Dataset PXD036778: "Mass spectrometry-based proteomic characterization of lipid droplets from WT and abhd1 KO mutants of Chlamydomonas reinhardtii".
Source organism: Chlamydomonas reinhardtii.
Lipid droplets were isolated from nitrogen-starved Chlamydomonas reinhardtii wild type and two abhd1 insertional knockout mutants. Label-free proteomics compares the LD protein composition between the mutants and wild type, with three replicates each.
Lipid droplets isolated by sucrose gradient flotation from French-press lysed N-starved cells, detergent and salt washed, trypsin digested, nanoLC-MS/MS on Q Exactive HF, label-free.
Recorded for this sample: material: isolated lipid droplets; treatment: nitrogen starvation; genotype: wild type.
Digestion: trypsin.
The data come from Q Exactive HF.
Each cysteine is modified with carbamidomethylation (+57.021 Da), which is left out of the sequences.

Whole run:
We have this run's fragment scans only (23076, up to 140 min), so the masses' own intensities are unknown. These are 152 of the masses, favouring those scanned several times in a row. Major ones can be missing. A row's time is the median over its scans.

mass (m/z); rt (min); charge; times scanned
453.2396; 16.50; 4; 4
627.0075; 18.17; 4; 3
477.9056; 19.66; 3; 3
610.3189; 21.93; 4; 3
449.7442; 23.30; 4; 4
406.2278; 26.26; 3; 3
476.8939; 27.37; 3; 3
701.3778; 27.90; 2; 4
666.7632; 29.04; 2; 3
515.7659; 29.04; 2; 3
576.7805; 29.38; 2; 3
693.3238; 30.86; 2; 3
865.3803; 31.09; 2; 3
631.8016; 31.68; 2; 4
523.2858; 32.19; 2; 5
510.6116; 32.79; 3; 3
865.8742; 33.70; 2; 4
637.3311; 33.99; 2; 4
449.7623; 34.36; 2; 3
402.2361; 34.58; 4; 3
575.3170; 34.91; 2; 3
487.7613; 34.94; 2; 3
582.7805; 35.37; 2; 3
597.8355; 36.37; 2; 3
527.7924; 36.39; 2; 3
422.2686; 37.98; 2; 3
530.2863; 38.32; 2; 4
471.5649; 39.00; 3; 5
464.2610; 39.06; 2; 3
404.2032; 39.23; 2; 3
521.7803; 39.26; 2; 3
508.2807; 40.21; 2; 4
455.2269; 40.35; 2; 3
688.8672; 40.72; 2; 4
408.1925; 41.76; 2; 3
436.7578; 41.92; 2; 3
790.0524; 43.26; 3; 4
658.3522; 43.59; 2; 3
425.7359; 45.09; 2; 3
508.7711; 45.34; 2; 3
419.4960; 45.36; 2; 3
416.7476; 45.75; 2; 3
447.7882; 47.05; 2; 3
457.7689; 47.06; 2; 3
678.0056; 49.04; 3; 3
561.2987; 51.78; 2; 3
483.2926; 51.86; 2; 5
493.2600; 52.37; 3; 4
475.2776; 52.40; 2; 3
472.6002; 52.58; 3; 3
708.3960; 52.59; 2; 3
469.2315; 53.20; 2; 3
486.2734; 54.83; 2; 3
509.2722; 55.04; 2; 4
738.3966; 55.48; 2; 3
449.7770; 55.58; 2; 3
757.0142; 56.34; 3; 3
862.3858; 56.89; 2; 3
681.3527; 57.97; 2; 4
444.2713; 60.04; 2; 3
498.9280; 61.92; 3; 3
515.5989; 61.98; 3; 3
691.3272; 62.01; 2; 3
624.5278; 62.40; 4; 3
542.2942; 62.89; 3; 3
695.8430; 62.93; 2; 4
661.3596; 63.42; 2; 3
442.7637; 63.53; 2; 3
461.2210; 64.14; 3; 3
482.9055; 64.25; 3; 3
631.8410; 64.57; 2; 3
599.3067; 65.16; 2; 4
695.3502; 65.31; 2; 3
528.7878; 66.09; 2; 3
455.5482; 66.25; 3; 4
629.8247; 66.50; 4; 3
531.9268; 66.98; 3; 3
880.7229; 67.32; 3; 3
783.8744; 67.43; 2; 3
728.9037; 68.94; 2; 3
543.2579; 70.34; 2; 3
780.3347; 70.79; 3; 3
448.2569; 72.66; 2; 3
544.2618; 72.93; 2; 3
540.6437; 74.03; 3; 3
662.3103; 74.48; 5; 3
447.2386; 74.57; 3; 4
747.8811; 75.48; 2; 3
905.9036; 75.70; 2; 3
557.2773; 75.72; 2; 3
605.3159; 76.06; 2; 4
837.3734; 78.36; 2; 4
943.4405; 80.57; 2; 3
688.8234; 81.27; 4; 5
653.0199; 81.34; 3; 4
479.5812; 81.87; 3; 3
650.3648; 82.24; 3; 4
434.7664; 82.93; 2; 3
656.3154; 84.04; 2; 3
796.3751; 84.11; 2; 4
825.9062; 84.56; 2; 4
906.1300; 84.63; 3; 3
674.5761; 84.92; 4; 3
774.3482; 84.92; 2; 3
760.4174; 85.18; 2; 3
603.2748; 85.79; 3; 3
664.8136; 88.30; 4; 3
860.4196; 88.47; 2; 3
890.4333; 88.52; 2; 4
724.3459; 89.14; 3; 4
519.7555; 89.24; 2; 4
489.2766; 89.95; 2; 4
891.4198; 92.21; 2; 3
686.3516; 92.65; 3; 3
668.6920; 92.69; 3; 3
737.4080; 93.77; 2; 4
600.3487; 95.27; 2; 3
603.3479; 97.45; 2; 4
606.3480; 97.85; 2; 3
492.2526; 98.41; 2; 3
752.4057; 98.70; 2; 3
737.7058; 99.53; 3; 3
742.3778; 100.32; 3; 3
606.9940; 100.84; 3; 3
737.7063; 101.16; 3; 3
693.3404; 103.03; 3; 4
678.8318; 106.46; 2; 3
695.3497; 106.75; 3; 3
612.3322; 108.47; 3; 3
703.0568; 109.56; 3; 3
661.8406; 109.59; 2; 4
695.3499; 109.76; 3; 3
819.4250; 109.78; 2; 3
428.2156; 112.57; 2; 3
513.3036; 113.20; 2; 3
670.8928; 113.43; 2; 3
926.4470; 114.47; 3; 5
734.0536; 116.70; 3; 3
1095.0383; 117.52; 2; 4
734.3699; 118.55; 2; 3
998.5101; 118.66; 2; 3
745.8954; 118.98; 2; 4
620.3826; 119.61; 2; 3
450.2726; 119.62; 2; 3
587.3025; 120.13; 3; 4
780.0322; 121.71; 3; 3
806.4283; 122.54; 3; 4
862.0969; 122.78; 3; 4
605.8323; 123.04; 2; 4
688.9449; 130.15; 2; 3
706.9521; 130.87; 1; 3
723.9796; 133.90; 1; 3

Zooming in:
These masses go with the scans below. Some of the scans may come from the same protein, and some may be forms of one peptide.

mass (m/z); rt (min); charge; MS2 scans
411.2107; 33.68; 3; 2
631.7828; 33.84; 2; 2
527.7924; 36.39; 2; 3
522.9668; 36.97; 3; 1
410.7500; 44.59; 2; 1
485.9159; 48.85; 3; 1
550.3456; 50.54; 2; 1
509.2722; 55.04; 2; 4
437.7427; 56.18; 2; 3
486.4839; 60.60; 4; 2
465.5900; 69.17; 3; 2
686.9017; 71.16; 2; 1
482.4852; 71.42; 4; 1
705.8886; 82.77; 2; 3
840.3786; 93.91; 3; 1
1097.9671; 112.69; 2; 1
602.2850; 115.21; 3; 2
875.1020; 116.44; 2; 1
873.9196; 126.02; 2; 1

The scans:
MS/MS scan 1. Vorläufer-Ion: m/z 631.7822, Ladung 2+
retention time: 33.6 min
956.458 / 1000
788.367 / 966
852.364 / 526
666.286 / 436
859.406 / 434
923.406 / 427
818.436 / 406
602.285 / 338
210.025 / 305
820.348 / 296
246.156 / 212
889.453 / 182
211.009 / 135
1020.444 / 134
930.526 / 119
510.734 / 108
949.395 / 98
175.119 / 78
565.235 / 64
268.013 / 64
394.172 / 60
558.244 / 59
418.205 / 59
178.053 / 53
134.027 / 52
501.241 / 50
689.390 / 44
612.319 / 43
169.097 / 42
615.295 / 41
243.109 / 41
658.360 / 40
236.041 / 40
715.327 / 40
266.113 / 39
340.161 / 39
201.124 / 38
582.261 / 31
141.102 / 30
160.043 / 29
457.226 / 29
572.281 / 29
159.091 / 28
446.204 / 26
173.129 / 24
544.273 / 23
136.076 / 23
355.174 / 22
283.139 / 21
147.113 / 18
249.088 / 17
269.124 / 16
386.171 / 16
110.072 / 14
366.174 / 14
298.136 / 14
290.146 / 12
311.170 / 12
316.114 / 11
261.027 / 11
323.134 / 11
Identified fragments:
175.119  y1
246.156  y2
418.205  y4
565.235  y5
666.286  y6
852.364  y7
923.406  y8
1020.444  y9
510.734  y9^2+
243.109  b3
340.161  b4
501.241  y5-CH4SO
788.367  y7-CH4SO
859.406  y8-CH4SO
956.458  y9-CH4SO
323.134  b4-NH3
394.172  b5-NH3
283.139  internal ANP
355.174  internal PAW
159.091  imm. W
Suggested sequence: GANPAWTM[+15.9949]GDAR - 0.99
From: Phospholipid/glycerol acyltransferase domain-containing protein (CHLRE_10g460350v5, A0A2K3DBU6)

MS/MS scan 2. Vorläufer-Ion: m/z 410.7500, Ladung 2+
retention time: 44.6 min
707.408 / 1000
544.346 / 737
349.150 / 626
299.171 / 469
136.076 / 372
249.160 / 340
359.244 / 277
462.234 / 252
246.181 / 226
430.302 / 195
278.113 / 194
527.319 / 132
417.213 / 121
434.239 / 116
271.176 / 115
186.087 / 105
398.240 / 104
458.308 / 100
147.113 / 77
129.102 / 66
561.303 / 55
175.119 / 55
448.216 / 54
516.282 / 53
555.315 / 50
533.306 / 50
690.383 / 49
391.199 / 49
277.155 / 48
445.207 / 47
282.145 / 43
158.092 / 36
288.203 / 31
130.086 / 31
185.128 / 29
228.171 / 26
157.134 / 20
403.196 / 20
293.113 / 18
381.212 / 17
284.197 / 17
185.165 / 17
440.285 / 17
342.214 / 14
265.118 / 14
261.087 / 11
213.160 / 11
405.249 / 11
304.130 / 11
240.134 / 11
Identified fragments:
147.113  y1
246.181  y2
430.302  y4
544.346  y5
707.408  y6
277.155  b2
391.199  b3
462.234  b4
129.102  y1-H2O
130.086  y1-NH3
228.171  y2-H2O
527.319  y5-NH3
690.383  y6-NH3
445.207  b4-NH3
249.160  a2
434.239  a4
157.134  internal AL-CO
158.092  internal NA-CO
185.128  internal AL
185.165  internal LV-CO
186.087  internal NA
213.160  internal LV
278.113  internal YN
284.197  internal ALV
299.171  internal NAL
349.150  internal YNA
398.240  internal NALV
136.076  imm. Y
Suggested sequence: LYNALVK - 0.99
From: Uncharacterized protein (CHLRE_09g398700v5, A0A2K3DCZ6)

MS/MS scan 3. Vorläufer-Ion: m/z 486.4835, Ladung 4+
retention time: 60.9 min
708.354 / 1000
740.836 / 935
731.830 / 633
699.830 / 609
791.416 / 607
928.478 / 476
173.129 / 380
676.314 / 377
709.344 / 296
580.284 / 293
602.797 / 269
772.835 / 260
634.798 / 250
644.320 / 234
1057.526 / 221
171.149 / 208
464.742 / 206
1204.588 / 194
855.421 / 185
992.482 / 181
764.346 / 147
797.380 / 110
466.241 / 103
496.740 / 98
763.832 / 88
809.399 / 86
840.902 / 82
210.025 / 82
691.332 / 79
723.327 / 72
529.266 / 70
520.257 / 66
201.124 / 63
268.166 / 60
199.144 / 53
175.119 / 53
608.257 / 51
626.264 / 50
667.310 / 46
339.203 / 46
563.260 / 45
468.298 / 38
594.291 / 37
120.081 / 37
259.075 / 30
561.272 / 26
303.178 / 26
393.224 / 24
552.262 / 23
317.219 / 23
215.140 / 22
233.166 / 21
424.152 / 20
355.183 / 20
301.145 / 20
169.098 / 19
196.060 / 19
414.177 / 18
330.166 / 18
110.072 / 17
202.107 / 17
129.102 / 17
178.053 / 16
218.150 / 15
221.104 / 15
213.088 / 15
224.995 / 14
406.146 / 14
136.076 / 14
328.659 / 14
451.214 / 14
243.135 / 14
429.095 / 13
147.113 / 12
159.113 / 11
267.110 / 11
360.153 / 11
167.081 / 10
Identified fragments:
175.119  y1
303.178  y2
466.241  y3
580.284  y4
855.421  y6
992.482  y7
496.740  y7^2+
634.798  y9^2+
772.835  y11^2+
199.144  b2
563.260  y4-NH3
791.416  y6-CH4SO
928.478  y7-CH4SO
464.742  y7-CH4SO^2+
1057.526  y8-CH4SO
552.262  y8-H2O^2+
1204.588  y9-CH4SO
602.797  y9-CH4SO^2+
740.836  y11-CH4SO^2+
763.832  y11-H2O^2+
268.166  b3-H2O
171.149  a2
330.166  internal SIE
406.146  internal EM[+15.9949]F-H2O
414.177  internal FEH
424.152  internal EM[+15.9949]F
110.072  imm. H
120.081  imm. F
136.076  imm. Y
Suggested sequence: VVSIEM[+15.9949]FEHM[+15.9949]KNYQR - 0.99
From: Uncharacterized protein (CHLRE_09g398700v5, A0A2K3DCZ6)

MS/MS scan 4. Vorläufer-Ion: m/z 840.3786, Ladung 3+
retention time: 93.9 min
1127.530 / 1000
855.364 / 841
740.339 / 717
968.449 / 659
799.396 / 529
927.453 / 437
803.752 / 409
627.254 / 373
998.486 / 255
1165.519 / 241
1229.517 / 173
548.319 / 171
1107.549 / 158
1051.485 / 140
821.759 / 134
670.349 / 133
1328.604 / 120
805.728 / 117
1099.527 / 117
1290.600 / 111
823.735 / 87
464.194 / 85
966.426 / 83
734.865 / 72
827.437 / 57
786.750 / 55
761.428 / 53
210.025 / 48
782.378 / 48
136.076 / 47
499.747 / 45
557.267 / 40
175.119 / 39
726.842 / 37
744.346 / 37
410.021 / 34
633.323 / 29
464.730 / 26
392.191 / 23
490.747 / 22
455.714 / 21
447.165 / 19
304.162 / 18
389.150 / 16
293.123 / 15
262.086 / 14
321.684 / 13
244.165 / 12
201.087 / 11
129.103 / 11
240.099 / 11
Identified fragments:
175.119  y1
304.162  y2
464.194  y3
627.254  y4
740.339  y5
855.364  y6
968.449  y7
1229.517  y9
557.267  b5
670.349  b6
799.396  b7
927.453  b8
998.486  b9
499.747  b9^2+
1127.530  b10
1290.600  b11
447.165  y3-NH3
1051.485  y8-CH4SO
455.714  b8-NH3^2+
490.747  b9-H2O^2+
201.087  internal AE
262.086  internal NM[+15.9949]
136.076  imm. Y
Suggested sequence: SPRESLEQAEYNM[+15.9949]LDLYCER - 0.99
From: Uncharacterized protein (CHLRE_09g398700v5, A0A2K3DCZ6)

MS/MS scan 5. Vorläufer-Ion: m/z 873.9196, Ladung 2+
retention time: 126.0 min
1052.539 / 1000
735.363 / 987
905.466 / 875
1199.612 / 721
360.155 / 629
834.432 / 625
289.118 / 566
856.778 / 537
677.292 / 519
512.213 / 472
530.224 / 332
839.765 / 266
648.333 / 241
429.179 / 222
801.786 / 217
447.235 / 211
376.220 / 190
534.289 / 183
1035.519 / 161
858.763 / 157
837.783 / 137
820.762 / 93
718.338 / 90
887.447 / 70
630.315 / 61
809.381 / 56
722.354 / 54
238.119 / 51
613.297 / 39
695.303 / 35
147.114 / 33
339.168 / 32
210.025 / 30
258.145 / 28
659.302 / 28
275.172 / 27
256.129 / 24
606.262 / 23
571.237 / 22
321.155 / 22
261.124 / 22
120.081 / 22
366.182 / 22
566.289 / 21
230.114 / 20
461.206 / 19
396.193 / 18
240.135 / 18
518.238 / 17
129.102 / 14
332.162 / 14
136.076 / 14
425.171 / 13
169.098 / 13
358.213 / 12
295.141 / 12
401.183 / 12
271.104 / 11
Identified fragments:
147.114  y1
275.172  y2
376.220  y3
534.289  y5
648.333  y6
735.363  y7
834.432  y8
905.466  y9
1052.539  y10
1199.612  y11
289.118  b2
360.155  b3
695.303  b6
129.102  y1-H2O
258.145  y2-NH3
358.213  y3-H2O
718.338  y7-NH3
1035.519  y10-NH3
429.179  b4-H2O
530.224  b5-H2O
677.292  b6-H2O
261.124  a2
332.162  a3
169.098  internal PA
230.114  internal TQ
238.119  internal PAS-H2O
256.129  internal PAS
366.182  internal FFA
396.193  internal TFF
120.081  imm. F
136.076  imm. Y
Suggested sequence: [+27.9949]-YPASTFFAVSNSATQK - 0.90
From: Uncharacterized protein (CHLRE_09g398700v5, A0A2K3DCZ6)

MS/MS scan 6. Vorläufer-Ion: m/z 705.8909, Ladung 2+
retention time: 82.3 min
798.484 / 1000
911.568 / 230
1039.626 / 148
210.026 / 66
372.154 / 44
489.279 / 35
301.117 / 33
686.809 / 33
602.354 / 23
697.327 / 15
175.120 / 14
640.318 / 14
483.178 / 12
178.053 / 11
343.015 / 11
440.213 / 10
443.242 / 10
Identified fragments:
175.120  y1
489.279  y5
602.354  y6
798.484  y8
911.568  y9
1039.626  y10
301.117  b3
372.154  b4
483.178  b5-NH3
Suggested sequence: ADNAQLPVIGSAVR - 0.99
From: Phospholipid/glycerol acyltransferase domain-containing protein (CHLRE_10g460350v5, A0A2K3DBU6)

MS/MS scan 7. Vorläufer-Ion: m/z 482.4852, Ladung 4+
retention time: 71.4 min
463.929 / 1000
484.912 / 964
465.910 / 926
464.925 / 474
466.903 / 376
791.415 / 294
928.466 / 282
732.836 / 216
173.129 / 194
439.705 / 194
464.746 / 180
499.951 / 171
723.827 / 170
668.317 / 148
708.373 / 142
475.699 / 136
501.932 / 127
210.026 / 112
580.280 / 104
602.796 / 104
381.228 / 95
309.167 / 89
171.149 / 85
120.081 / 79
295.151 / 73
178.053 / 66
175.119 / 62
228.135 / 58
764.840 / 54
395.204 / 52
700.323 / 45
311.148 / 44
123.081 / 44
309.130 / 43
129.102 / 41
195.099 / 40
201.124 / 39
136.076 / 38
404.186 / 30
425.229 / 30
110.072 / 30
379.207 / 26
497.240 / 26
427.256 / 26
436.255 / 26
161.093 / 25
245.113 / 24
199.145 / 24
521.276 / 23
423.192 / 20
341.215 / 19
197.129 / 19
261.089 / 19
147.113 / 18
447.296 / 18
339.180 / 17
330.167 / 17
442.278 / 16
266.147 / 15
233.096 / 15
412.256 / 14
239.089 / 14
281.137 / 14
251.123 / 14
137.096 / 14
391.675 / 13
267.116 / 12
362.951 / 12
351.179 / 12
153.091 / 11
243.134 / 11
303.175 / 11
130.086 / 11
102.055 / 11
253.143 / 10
Identified fragments:
175.119  y1
303.175  y2
580.280  y4
708.373  y5
700.323  y10^2+
764.840  y11^2+
199.145  b2
791.415  y6-CH4SO
668.317  y10-CH4SO^2+
732.836  y11-CH4SO^2+
171.149  a2
102.055  imm. E
110.072  imm. H
120.081  imm. F
136.076  imm. Y
Suggested sequence: VVSIEMFEHM[+15.9949]KNYQR - 0.45; VVSIEM[+15.9949]FEHMKNYQR - 0.45
The fragments leave the site open.
From: Uncharacterized protein (CHLRE_09g398700v5, A0A2K3DCZ6)

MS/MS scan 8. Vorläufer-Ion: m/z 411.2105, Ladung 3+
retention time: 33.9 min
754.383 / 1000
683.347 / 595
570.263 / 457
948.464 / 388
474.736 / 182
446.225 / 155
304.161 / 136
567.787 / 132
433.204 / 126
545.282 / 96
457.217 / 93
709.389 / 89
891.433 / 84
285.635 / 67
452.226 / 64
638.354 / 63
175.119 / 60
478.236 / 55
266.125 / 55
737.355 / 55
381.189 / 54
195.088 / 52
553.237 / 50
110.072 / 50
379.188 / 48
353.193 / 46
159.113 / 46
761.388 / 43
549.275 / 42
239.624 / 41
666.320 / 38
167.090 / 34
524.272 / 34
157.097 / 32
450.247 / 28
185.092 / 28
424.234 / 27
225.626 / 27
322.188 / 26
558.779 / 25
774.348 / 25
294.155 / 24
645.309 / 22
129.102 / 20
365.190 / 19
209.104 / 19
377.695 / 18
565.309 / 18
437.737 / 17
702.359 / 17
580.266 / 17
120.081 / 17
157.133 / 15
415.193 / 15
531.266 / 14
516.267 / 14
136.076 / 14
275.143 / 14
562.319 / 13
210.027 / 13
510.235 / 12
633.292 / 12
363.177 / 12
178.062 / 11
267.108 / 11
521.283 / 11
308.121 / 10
Identified fragments:
175.119  y1
549.275  y4
275.143  y4^2+
424.234  y8^2+
570.263  b9
683.347  b10
531.266  y4-H2O
702.359  y6-NH3
Suggested sequence: AGAGAGAGGIM[+15.9949]VQR - 0.65
From: Metallo-beta-lactamase domain-containing protein (CHLRE_12g492250v5, A0A2K3D1X6), if the peptide is right

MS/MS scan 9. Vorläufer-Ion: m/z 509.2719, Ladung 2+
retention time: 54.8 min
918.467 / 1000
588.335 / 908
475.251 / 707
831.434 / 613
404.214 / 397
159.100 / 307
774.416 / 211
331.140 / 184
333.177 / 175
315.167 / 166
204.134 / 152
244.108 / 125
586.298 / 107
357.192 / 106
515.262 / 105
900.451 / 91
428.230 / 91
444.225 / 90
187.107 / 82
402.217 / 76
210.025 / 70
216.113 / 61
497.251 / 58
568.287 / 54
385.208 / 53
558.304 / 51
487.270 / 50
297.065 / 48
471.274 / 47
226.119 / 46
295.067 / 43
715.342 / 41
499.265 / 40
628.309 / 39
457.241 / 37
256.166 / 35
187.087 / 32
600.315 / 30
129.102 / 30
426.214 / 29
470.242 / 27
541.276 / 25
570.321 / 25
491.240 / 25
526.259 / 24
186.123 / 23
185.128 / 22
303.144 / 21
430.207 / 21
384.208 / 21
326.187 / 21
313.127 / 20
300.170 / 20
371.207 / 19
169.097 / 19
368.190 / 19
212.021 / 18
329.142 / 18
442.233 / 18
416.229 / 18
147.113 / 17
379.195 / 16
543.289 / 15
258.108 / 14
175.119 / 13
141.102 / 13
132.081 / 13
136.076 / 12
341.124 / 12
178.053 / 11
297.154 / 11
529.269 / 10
Identified fragments:
147.113  y1
204.134  y2
333.177  y3
404.214  y4
475.251  y5
588.335  y6
774.416  y7
831.434  y8
918.467  y9
187.107  b2
430.207  b4
543.289  b5
129.102  y1-H2O
186.123  y2-H2O
315.167  y3-H2O
457.241  y5-H2O
570.321  y6-H2O
379.195  y7-NH3^2+
900.451  y9-H2O
169.097  b2-H2O
226.119  b3-H2O
185.128  internal LA
216.113  internal GW-CO
244.108  internal GW
256.166  internal LAA
258.108  internal AEG
300.170  internal WL
313.127  internal SGW-H2O
331.140  internal SGW
357.192  internal GWL
371.207  internal WLA
385.208  internal LAAE
428.230  internal GWLA
444.225  internal SGWL
Suggested sequence: VSGWLAAEGK - 0.99
From: Uncharacterized protein (CHLRE_09g398700v5, A0A2K3DCZ6)

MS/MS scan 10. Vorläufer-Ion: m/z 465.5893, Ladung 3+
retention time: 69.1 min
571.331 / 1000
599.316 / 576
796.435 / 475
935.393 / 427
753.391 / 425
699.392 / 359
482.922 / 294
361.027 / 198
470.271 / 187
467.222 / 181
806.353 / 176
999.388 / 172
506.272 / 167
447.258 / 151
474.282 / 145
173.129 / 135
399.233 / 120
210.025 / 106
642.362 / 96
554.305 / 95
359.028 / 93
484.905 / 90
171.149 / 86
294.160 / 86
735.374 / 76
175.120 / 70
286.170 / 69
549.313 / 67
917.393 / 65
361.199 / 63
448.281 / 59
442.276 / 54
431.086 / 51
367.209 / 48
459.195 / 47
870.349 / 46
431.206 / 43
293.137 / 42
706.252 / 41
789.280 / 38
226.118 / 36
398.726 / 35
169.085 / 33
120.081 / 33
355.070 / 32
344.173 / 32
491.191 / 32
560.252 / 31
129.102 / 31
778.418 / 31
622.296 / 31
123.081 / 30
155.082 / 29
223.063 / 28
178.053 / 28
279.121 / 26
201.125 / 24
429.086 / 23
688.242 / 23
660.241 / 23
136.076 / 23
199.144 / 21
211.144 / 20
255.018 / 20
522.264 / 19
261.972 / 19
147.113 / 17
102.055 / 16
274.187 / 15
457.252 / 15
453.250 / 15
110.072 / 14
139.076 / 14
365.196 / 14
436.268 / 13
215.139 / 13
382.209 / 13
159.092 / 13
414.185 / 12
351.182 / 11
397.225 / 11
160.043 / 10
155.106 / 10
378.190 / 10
Identified fragments:
175.120  y1
361.199  y2
474.282  y3
571.331  y4
286.170  y4^2+
642.362  y5
699.392  y6
796.435  y7
398.726  y7^2+
399.233  b3
470.271  b4
599.316  b5
753.391  b7
344.173  y2-NH3
457.252  y3-NH3
554.305  y4-NH3
382.209  b3-NH3
453.250  b4-NH3
735.374  b7-H2O
442.276  a4
155.082  internal PG
211.144  internal PL
226.118  internal PGA
397.225  internal PLW
102.055  imm. E
159.092  imm. W
Suggested sequence: RLEAEPGAPLWR - 0.99
From: Phospholipid/glycerol acyltransferase domain-containing protein (CHLRE_10g460350v5, A0A2K3DBU6)

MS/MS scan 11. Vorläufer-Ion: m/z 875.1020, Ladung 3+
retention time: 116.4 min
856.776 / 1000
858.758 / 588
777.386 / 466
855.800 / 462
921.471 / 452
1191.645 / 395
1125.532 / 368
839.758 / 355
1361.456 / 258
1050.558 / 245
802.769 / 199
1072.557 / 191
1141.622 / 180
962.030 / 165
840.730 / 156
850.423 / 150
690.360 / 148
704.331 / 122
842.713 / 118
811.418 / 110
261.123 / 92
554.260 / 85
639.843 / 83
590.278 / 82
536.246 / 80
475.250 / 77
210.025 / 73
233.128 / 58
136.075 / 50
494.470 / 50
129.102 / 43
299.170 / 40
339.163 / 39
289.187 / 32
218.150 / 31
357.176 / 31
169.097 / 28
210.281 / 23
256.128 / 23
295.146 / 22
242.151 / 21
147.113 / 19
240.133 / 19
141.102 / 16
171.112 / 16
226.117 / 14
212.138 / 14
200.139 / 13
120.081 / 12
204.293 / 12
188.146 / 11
Identified fragments:
147.113  y1
218.150  y2
289.187  y3
475.250  y5
590.278  y6
850.423  y8
921.471  y9
639.843  y12^2+
261.123  b2
129.102  y1-H2O
200.139  y2-H2O
233.128  a2
120.081  imm. F
136.075  imm. Y
Suggested sequence: YPASTFFAVSNSATQKAFIDGEAAK as its M+2 isotope - 0.90
From: Uncharacterized protein (CHLRE_09g398700v5, A0A2K3DCZ6)

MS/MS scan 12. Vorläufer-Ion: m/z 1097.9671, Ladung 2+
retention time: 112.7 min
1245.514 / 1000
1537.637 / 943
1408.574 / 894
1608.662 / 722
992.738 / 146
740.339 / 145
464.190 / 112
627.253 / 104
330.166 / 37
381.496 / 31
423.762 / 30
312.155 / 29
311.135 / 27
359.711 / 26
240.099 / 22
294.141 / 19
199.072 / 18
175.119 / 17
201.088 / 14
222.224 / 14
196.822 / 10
Compared with scan 4, the neutral mass is about 324.19 Da lighter. The peaks in common include scan 4's y1, y3, y4 and y5.
Identified fragments:
175.119  y1
464.190  y3
627.253  y4
740.339  y5
1245.514  y9
1408.574  y10
1537.637  y11
1608.662  y12
330.166  b3
199.072  b2-H2O
312.155  b3-H2O
201.088  internal AE
Suggested sequence: ESLEQAEYNM[+31.9898]LDLYCER - 0.85
From: Uncharacterized protein (CHLRE_09g398700v5, A0A2K3DCZ6)

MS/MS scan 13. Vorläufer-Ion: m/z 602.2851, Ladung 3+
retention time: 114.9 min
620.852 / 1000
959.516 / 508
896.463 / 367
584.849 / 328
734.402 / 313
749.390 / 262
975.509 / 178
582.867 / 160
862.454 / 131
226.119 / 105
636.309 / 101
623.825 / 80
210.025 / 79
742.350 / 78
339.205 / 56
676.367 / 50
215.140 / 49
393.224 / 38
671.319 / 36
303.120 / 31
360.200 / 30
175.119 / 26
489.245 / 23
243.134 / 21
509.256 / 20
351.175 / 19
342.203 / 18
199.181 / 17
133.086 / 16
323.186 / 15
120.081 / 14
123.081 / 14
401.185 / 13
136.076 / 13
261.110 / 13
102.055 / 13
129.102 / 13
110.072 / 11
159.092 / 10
Identified fragments:
360.200  y3
489.245  y4
636.309  y5
749.390  y6
896.463  y7
623.825  y11^2+
351.175  internal GVGH
102.055  imm. E
110.072  imm. H
120.081  imm. F
159.092  imm. W
Suggested sequence: GGEEWGVGHFLFEQRG - 0.90
From: Uncharacterized protein (CHLRE_09g398700v5, A0A2K3DCZ6)

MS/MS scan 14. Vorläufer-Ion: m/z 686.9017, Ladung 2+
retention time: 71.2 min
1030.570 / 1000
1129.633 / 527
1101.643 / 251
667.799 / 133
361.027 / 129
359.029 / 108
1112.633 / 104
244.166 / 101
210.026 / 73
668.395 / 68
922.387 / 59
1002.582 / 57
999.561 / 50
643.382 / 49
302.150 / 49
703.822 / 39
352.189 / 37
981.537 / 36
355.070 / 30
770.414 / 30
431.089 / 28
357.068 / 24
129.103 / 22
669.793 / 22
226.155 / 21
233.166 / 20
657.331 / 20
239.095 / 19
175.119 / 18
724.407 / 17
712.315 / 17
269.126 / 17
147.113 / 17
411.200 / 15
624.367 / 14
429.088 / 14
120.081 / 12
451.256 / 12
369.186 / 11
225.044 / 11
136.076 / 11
Identified fragments:
147.113  y1
244.166  y2
999.561  y9
1030.570  b9
1129.633  b10
129.103  y1-H2O
226.155  y2-H2O
624.367  y6-H2O
233.166  a2
1002.582  a9
1101.643  a10
120.081  imm. F
Suggested sequence: FLLSNRVAEVPK - 0.90
From: Uncharacterized protein (CHLRE_09g398700v5, A0A2K3DCZ6)

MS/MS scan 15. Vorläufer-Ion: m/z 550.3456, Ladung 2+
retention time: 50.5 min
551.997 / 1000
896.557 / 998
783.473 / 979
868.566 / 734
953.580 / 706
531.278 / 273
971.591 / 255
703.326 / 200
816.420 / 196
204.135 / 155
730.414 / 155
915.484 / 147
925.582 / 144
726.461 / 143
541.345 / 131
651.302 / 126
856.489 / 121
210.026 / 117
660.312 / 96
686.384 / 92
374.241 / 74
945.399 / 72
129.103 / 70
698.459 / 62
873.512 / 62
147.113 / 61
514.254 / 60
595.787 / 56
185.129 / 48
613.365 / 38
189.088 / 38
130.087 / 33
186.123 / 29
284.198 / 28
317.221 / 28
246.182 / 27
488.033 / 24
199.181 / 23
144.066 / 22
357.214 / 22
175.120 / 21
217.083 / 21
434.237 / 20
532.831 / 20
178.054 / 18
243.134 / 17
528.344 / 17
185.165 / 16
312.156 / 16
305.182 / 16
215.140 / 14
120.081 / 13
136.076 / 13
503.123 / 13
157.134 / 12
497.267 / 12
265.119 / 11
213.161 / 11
Identified fragments:
147.113  y1
204.135  y2
317.221  y3
374.241  y4
873.512  y8
613.365  b5
783.473  b7
896.557  b8
953.580  b9
129.103  y1-H2O
130.087  y1-NH3
186.123  y2-H2O
357.214  y4-NH3
856.489  y8-NH3
199.181  a2
868.566  a8
925.582  a9
541.345  p-H2O^2+
215.140  internal TL
284.198  internal LGL
Suggested sequence: LIRETLGLGK - 0.99
From: Uncharacterized protein (CHLRE_09g398700v5, A0A2K3DCZ6)

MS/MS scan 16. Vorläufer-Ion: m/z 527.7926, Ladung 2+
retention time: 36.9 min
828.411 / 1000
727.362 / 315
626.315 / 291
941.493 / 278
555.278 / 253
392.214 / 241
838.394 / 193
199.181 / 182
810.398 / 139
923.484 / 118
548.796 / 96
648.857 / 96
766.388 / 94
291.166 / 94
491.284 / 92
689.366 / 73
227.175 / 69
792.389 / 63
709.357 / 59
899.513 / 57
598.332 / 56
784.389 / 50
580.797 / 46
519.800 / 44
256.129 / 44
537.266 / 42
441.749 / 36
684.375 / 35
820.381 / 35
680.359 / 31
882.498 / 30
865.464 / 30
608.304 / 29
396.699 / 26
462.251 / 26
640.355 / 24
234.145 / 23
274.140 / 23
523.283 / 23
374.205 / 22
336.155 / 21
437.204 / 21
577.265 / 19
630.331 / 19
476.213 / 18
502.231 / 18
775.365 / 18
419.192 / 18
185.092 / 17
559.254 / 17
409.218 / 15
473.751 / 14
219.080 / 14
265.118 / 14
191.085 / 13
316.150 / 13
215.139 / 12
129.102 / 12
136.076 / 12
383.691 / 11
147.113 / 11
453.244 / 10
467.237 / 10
Identified fragments:
147.113  y1
234.145  y2
291.166  y3
392.214  y4
555.278  y5
626.315  y6
727.362  y7
828.411  y8
941.493  y9
227.175  b2
129.102  y1-H2O
274.140  y3-NH3
374.205  y4-H2O
537.266  y5-H2O
608.304  y6-H2O
709.357  y7-H2O
810.398  y8-H2O
923.484  y9-H2O
199.181  a2
215.139  internal LT
265.118  internal YT
336.155  internal TAY
437.204  internal TTAY
136.076  imm. Y
Suggested sequence: ILTTAYTGSK - 0.99
From: Uncharacterized protein (CHLRE_09g398700v5, A0A2K3DCZ6)

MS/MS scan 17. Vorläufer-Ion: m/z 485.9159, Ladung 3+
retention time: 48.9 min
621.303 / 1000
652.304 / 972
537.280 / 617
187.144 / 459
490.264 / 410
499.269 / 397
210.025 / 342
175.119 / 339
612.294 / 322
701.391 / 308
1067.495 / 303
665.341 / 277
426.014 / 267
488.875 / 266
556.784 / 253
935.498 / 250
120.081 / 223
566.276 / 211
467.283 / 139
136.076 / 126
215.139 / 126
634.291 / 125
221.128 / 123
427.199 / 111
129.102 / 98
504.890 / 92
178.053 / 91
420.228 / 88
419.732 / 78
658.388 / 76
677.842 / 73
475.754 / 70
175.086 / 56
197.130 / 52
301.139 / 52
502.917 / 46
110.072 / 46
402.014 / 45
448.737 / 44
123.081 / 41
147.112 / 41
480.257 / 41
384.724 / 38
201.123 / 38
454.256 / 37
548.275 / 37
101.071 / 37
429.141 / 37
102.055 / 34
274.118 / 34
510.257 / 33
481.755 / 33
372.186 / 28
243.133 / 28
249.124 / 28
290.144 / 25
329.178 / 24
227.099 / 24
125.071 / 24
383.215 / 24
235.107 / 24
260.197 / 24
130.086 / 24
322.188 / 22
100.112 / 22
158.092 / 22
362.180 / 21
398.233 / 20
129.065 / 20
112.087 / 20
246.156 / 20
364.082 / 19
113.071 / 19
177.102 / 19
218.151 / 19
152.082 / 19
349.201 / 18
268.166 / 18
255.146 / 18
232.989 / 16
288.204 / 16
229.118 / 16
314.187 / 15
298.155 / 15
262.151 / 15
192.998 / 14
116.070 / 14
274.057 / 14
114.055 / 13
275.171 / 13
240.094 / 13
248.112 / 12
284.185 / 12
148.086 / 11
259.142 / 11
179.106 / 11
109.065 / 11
Identified fragments:
175.119  y1
290.144  y2
427.199  y3
398.233  y6^2+
499.269  y7^2+
556.784  y8^2+
621.303  y9^2+
677.842  y10^2+
215.139  b2
158.092  y1-NH3
566.276  y4-NH3
665.341  y5-NH3
490.264  y7-H2O^2+
548.275  y8-NH3^2+
612.294  y9-H2O^2+
197.130  b2-H2O
187.144  a2
243.133  internal LE
102.055  imm. E
110.072  imm. H
112.087  imm. R-NH3
Suggested sequence: TLEDW[+15.9949]LVRHDR - 0.90
From: Uncharacterized protein (CHLRE_09g398700v5, A0A2K3DCZ6)

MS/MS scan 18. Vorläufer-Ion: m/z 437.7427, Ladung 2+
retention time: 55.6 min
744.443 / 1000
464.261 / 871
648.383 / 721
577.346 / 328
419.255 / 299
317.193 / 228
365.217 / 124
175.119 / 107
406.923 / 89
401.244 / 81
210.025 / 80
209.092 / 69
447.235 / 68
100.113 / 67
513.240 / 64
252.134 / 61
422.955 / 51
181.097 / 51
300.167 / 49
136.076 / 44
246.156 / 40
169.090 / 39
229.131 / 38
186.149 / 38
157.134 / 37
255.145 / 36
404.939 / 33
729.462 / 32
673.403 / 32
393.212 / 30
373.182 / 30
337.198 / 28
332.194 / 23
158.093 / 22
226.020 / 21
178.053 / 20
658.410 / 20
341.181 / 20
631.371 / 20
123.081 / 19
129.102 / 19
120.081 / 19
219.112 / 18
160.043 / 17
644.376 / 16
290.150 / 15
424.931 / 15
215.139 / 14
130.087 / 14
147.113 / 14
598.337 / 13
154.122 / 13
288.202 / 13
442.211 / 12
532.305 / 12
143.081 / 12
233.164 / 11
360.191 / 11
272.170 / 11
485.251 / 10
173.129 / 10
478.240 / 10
Identified fragments:
175.119  y1
246.156  y2
317.193  y3
464.261  y4
577.346  y5
648.383  y6
158.093  y1-NH3
229.131  y2-NH3
300.167  y3-NH3
447.235  y4-NH3
209.092  b2-H2O
393.212  b4-H2O
143.081  internal AA
219.112  internal FA
290.150  internal FAA
332.194  internal ALF
120.081  imm. F
Suggested sequence: EPALFAAR - 0.99
From: Phospholipid/glycerol acyltransferase domain-containing protein (CHLRE_10g460350v5, A0A2K3DBU6)

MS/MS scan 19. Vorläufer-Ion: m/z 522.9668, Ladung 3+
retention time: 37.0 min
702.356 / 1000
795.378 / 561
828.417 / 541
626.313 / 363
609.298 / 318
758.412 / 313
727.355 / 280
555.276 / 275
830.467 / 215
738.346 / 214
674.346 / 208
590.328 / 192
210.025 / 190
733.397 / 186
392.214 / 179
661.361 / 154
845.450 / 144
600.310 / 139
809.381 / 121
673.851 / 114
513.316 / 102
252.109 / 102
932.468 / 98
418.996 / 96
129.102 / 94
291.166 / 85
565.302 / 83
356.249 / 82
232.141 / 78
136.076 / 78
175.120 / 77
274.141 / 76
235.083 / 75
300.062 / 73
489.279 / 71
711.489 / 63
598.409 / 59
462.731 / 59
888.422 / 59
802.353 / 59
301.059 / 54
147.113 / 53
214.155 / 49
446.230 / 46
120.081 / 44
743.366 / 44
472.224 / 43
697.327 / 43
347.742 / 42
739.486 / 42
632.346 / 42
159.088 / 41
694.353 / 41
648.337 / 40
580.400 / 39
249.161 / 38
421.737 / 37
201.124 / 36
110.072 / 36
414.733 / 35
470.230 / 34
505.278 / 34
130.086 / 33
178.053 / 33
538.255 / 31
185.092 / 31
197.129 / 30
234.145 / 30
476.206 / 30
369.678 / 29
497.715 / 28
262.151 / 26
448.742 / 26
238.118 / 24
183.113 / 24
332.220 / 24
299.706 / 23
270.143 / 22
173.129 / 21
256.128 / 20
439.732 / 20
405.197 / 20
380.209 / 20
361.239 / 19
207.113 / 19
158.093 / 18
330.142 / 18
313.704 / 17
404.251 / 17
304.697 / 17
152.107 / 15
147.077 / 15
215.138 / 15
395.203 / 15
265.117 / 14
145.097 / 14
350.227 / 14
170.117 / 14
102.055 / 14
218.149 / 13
Compared with scan 16, this peptide measures about 512.31 Da heavier. The peaks in common include that scan's y1, y2, y3, y4, y5, y6, y7 and y8. Moved by the same mass: that scan's b2 to 739.486 (b6 here).
Identified fragments:
147.113  y1
234.145  y2
291.166  y3
392.214  y4
555.276  y5
626.313  y6
727.355  y7
828.417  y8
513.316  b4
313.704  b5^2+
739.486  b6
129.102  y1-H2O
130.086  y1-NH3
274.141  y3-NH3
538.255  y5-NH3
304.697  b5-H2O^2+
361.239  b6-H2O^2+
102.055  a1
201.124  a2
711.489  a6
136.076  imm. Y
Suggested sequence: EVRKILTTAYTGSK - 0.99
From: Uncharacterized protein (CHLRE_09g398700v5, A0A2K3DCZ6)

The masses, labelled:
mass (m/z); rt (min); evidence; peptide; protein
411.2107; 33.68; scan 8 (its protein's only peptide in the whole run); AGAGAGAGGIM[+15.9949]VQR (uncertain); Metallo-beta-lactamase domain-containing protein (A0A2K3D1X6), if the peptide is right (rests on one peptide)
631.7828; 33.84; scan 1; GANPAWTM[+15.9949]GDAR; Phospholipid/glycerol acyltransferase domain-containing protein (A0A2K3DBU6)
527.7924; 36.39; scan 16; ILTTAYTGSK; Uncharacterized protein (A0A2K3DCZ6)
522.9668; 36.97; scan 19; EVRKILTTAYTGSK; Uncharacterized protein (A0A2K3DCZ6)
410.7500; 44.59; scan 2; LYNALVK; Uncharacterized protein (A0A2K3DCZ6)
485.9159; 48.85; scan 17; TLEDW[+15.9949]LVRHDR; Uncharacterized protein (A0A2K3DCZ6)
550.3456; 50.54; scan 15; LIRETLGLGK; Uncharacterized protein (A0A2K3DCZ6)
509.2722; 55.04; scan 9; VSGWLAAEGK; Uncharacterized protein (A0A2K3DCZ6)
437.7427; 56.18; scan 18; EPALFAAR; Phospholipid/glycerol acyltransferase domain-containing protein (A0A2K3DBU6)
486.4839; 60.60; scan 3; VVSIEM[+15.9949]FEHM[+15.9949]KNYQR; Uncharacterized protein (A0A2K3DCZ6)
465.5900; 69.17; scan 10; RLEAEPGAPLWR; Phospholipid/glycerol acyltransferase domain-containing protein (A0A2K3DBU6)
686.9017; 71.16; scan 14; FLLSNRVAEVPK; Uncharacterized protein (A0A2K3DCZ6)
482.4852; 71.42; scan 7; VVSIEMFEHM[+15.9949]KNYQR (site uncertain); Uncharacterized protein (A0A2K3DCZ6)
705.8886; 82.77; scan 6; ADNAQLPVIGSAVR; Phospholipid/glycerol acyltransferase domain-containing protein (A0A2K3DBU6)
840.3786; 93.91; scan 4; SPRESLEQAEYNM[+15.9949]LDLYCER; Uncharacterized protein (A0A2K3DCZ6)
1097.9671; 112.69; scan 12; ESLEQAEYNM[+31.9898]LDLYCER; Uncharacterized protein (A0A2K3DCZ6)
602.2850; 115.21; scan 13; GGEEWGVGHFLFEQRG; Uncharacterized protein (A0A2K3DCZ6)
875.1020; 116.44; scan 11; YPASTFFAVSNSATQKAFIDGEAAK as its M+2 isotope; Uncharacterized protein (A0A2K3DCZ6)
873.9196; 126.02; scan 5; [+27.9949]-YPASTFFAVSNSATQK; Uncharacterized protein (A0A2K3DCZ6)

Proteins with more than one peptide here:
- Scans 1, 6, 10 and 18: 4 peptides of Phospholipid/glycerol acyltransferase domain-containing protein (CHLRE_10g460350v5, A0A2K3DBU6). These scans cover residues 130-143, 381-392, 423-430 and 468-479 of its 581 residues.
- Scans 2, 3, 4, 5, 7, 9, 11, 12, 13, 14, 15, 16, 17 and 19: 13 peptides of Uncharacterized protein (CHLRE_09g398700v5, A0A2K3DCZ6). These scans cover residues 8-24, 46-57, 114-133, 160-184, 212-226, 231-240, 303-313, 317-330 and 355-370 of its 370 residues.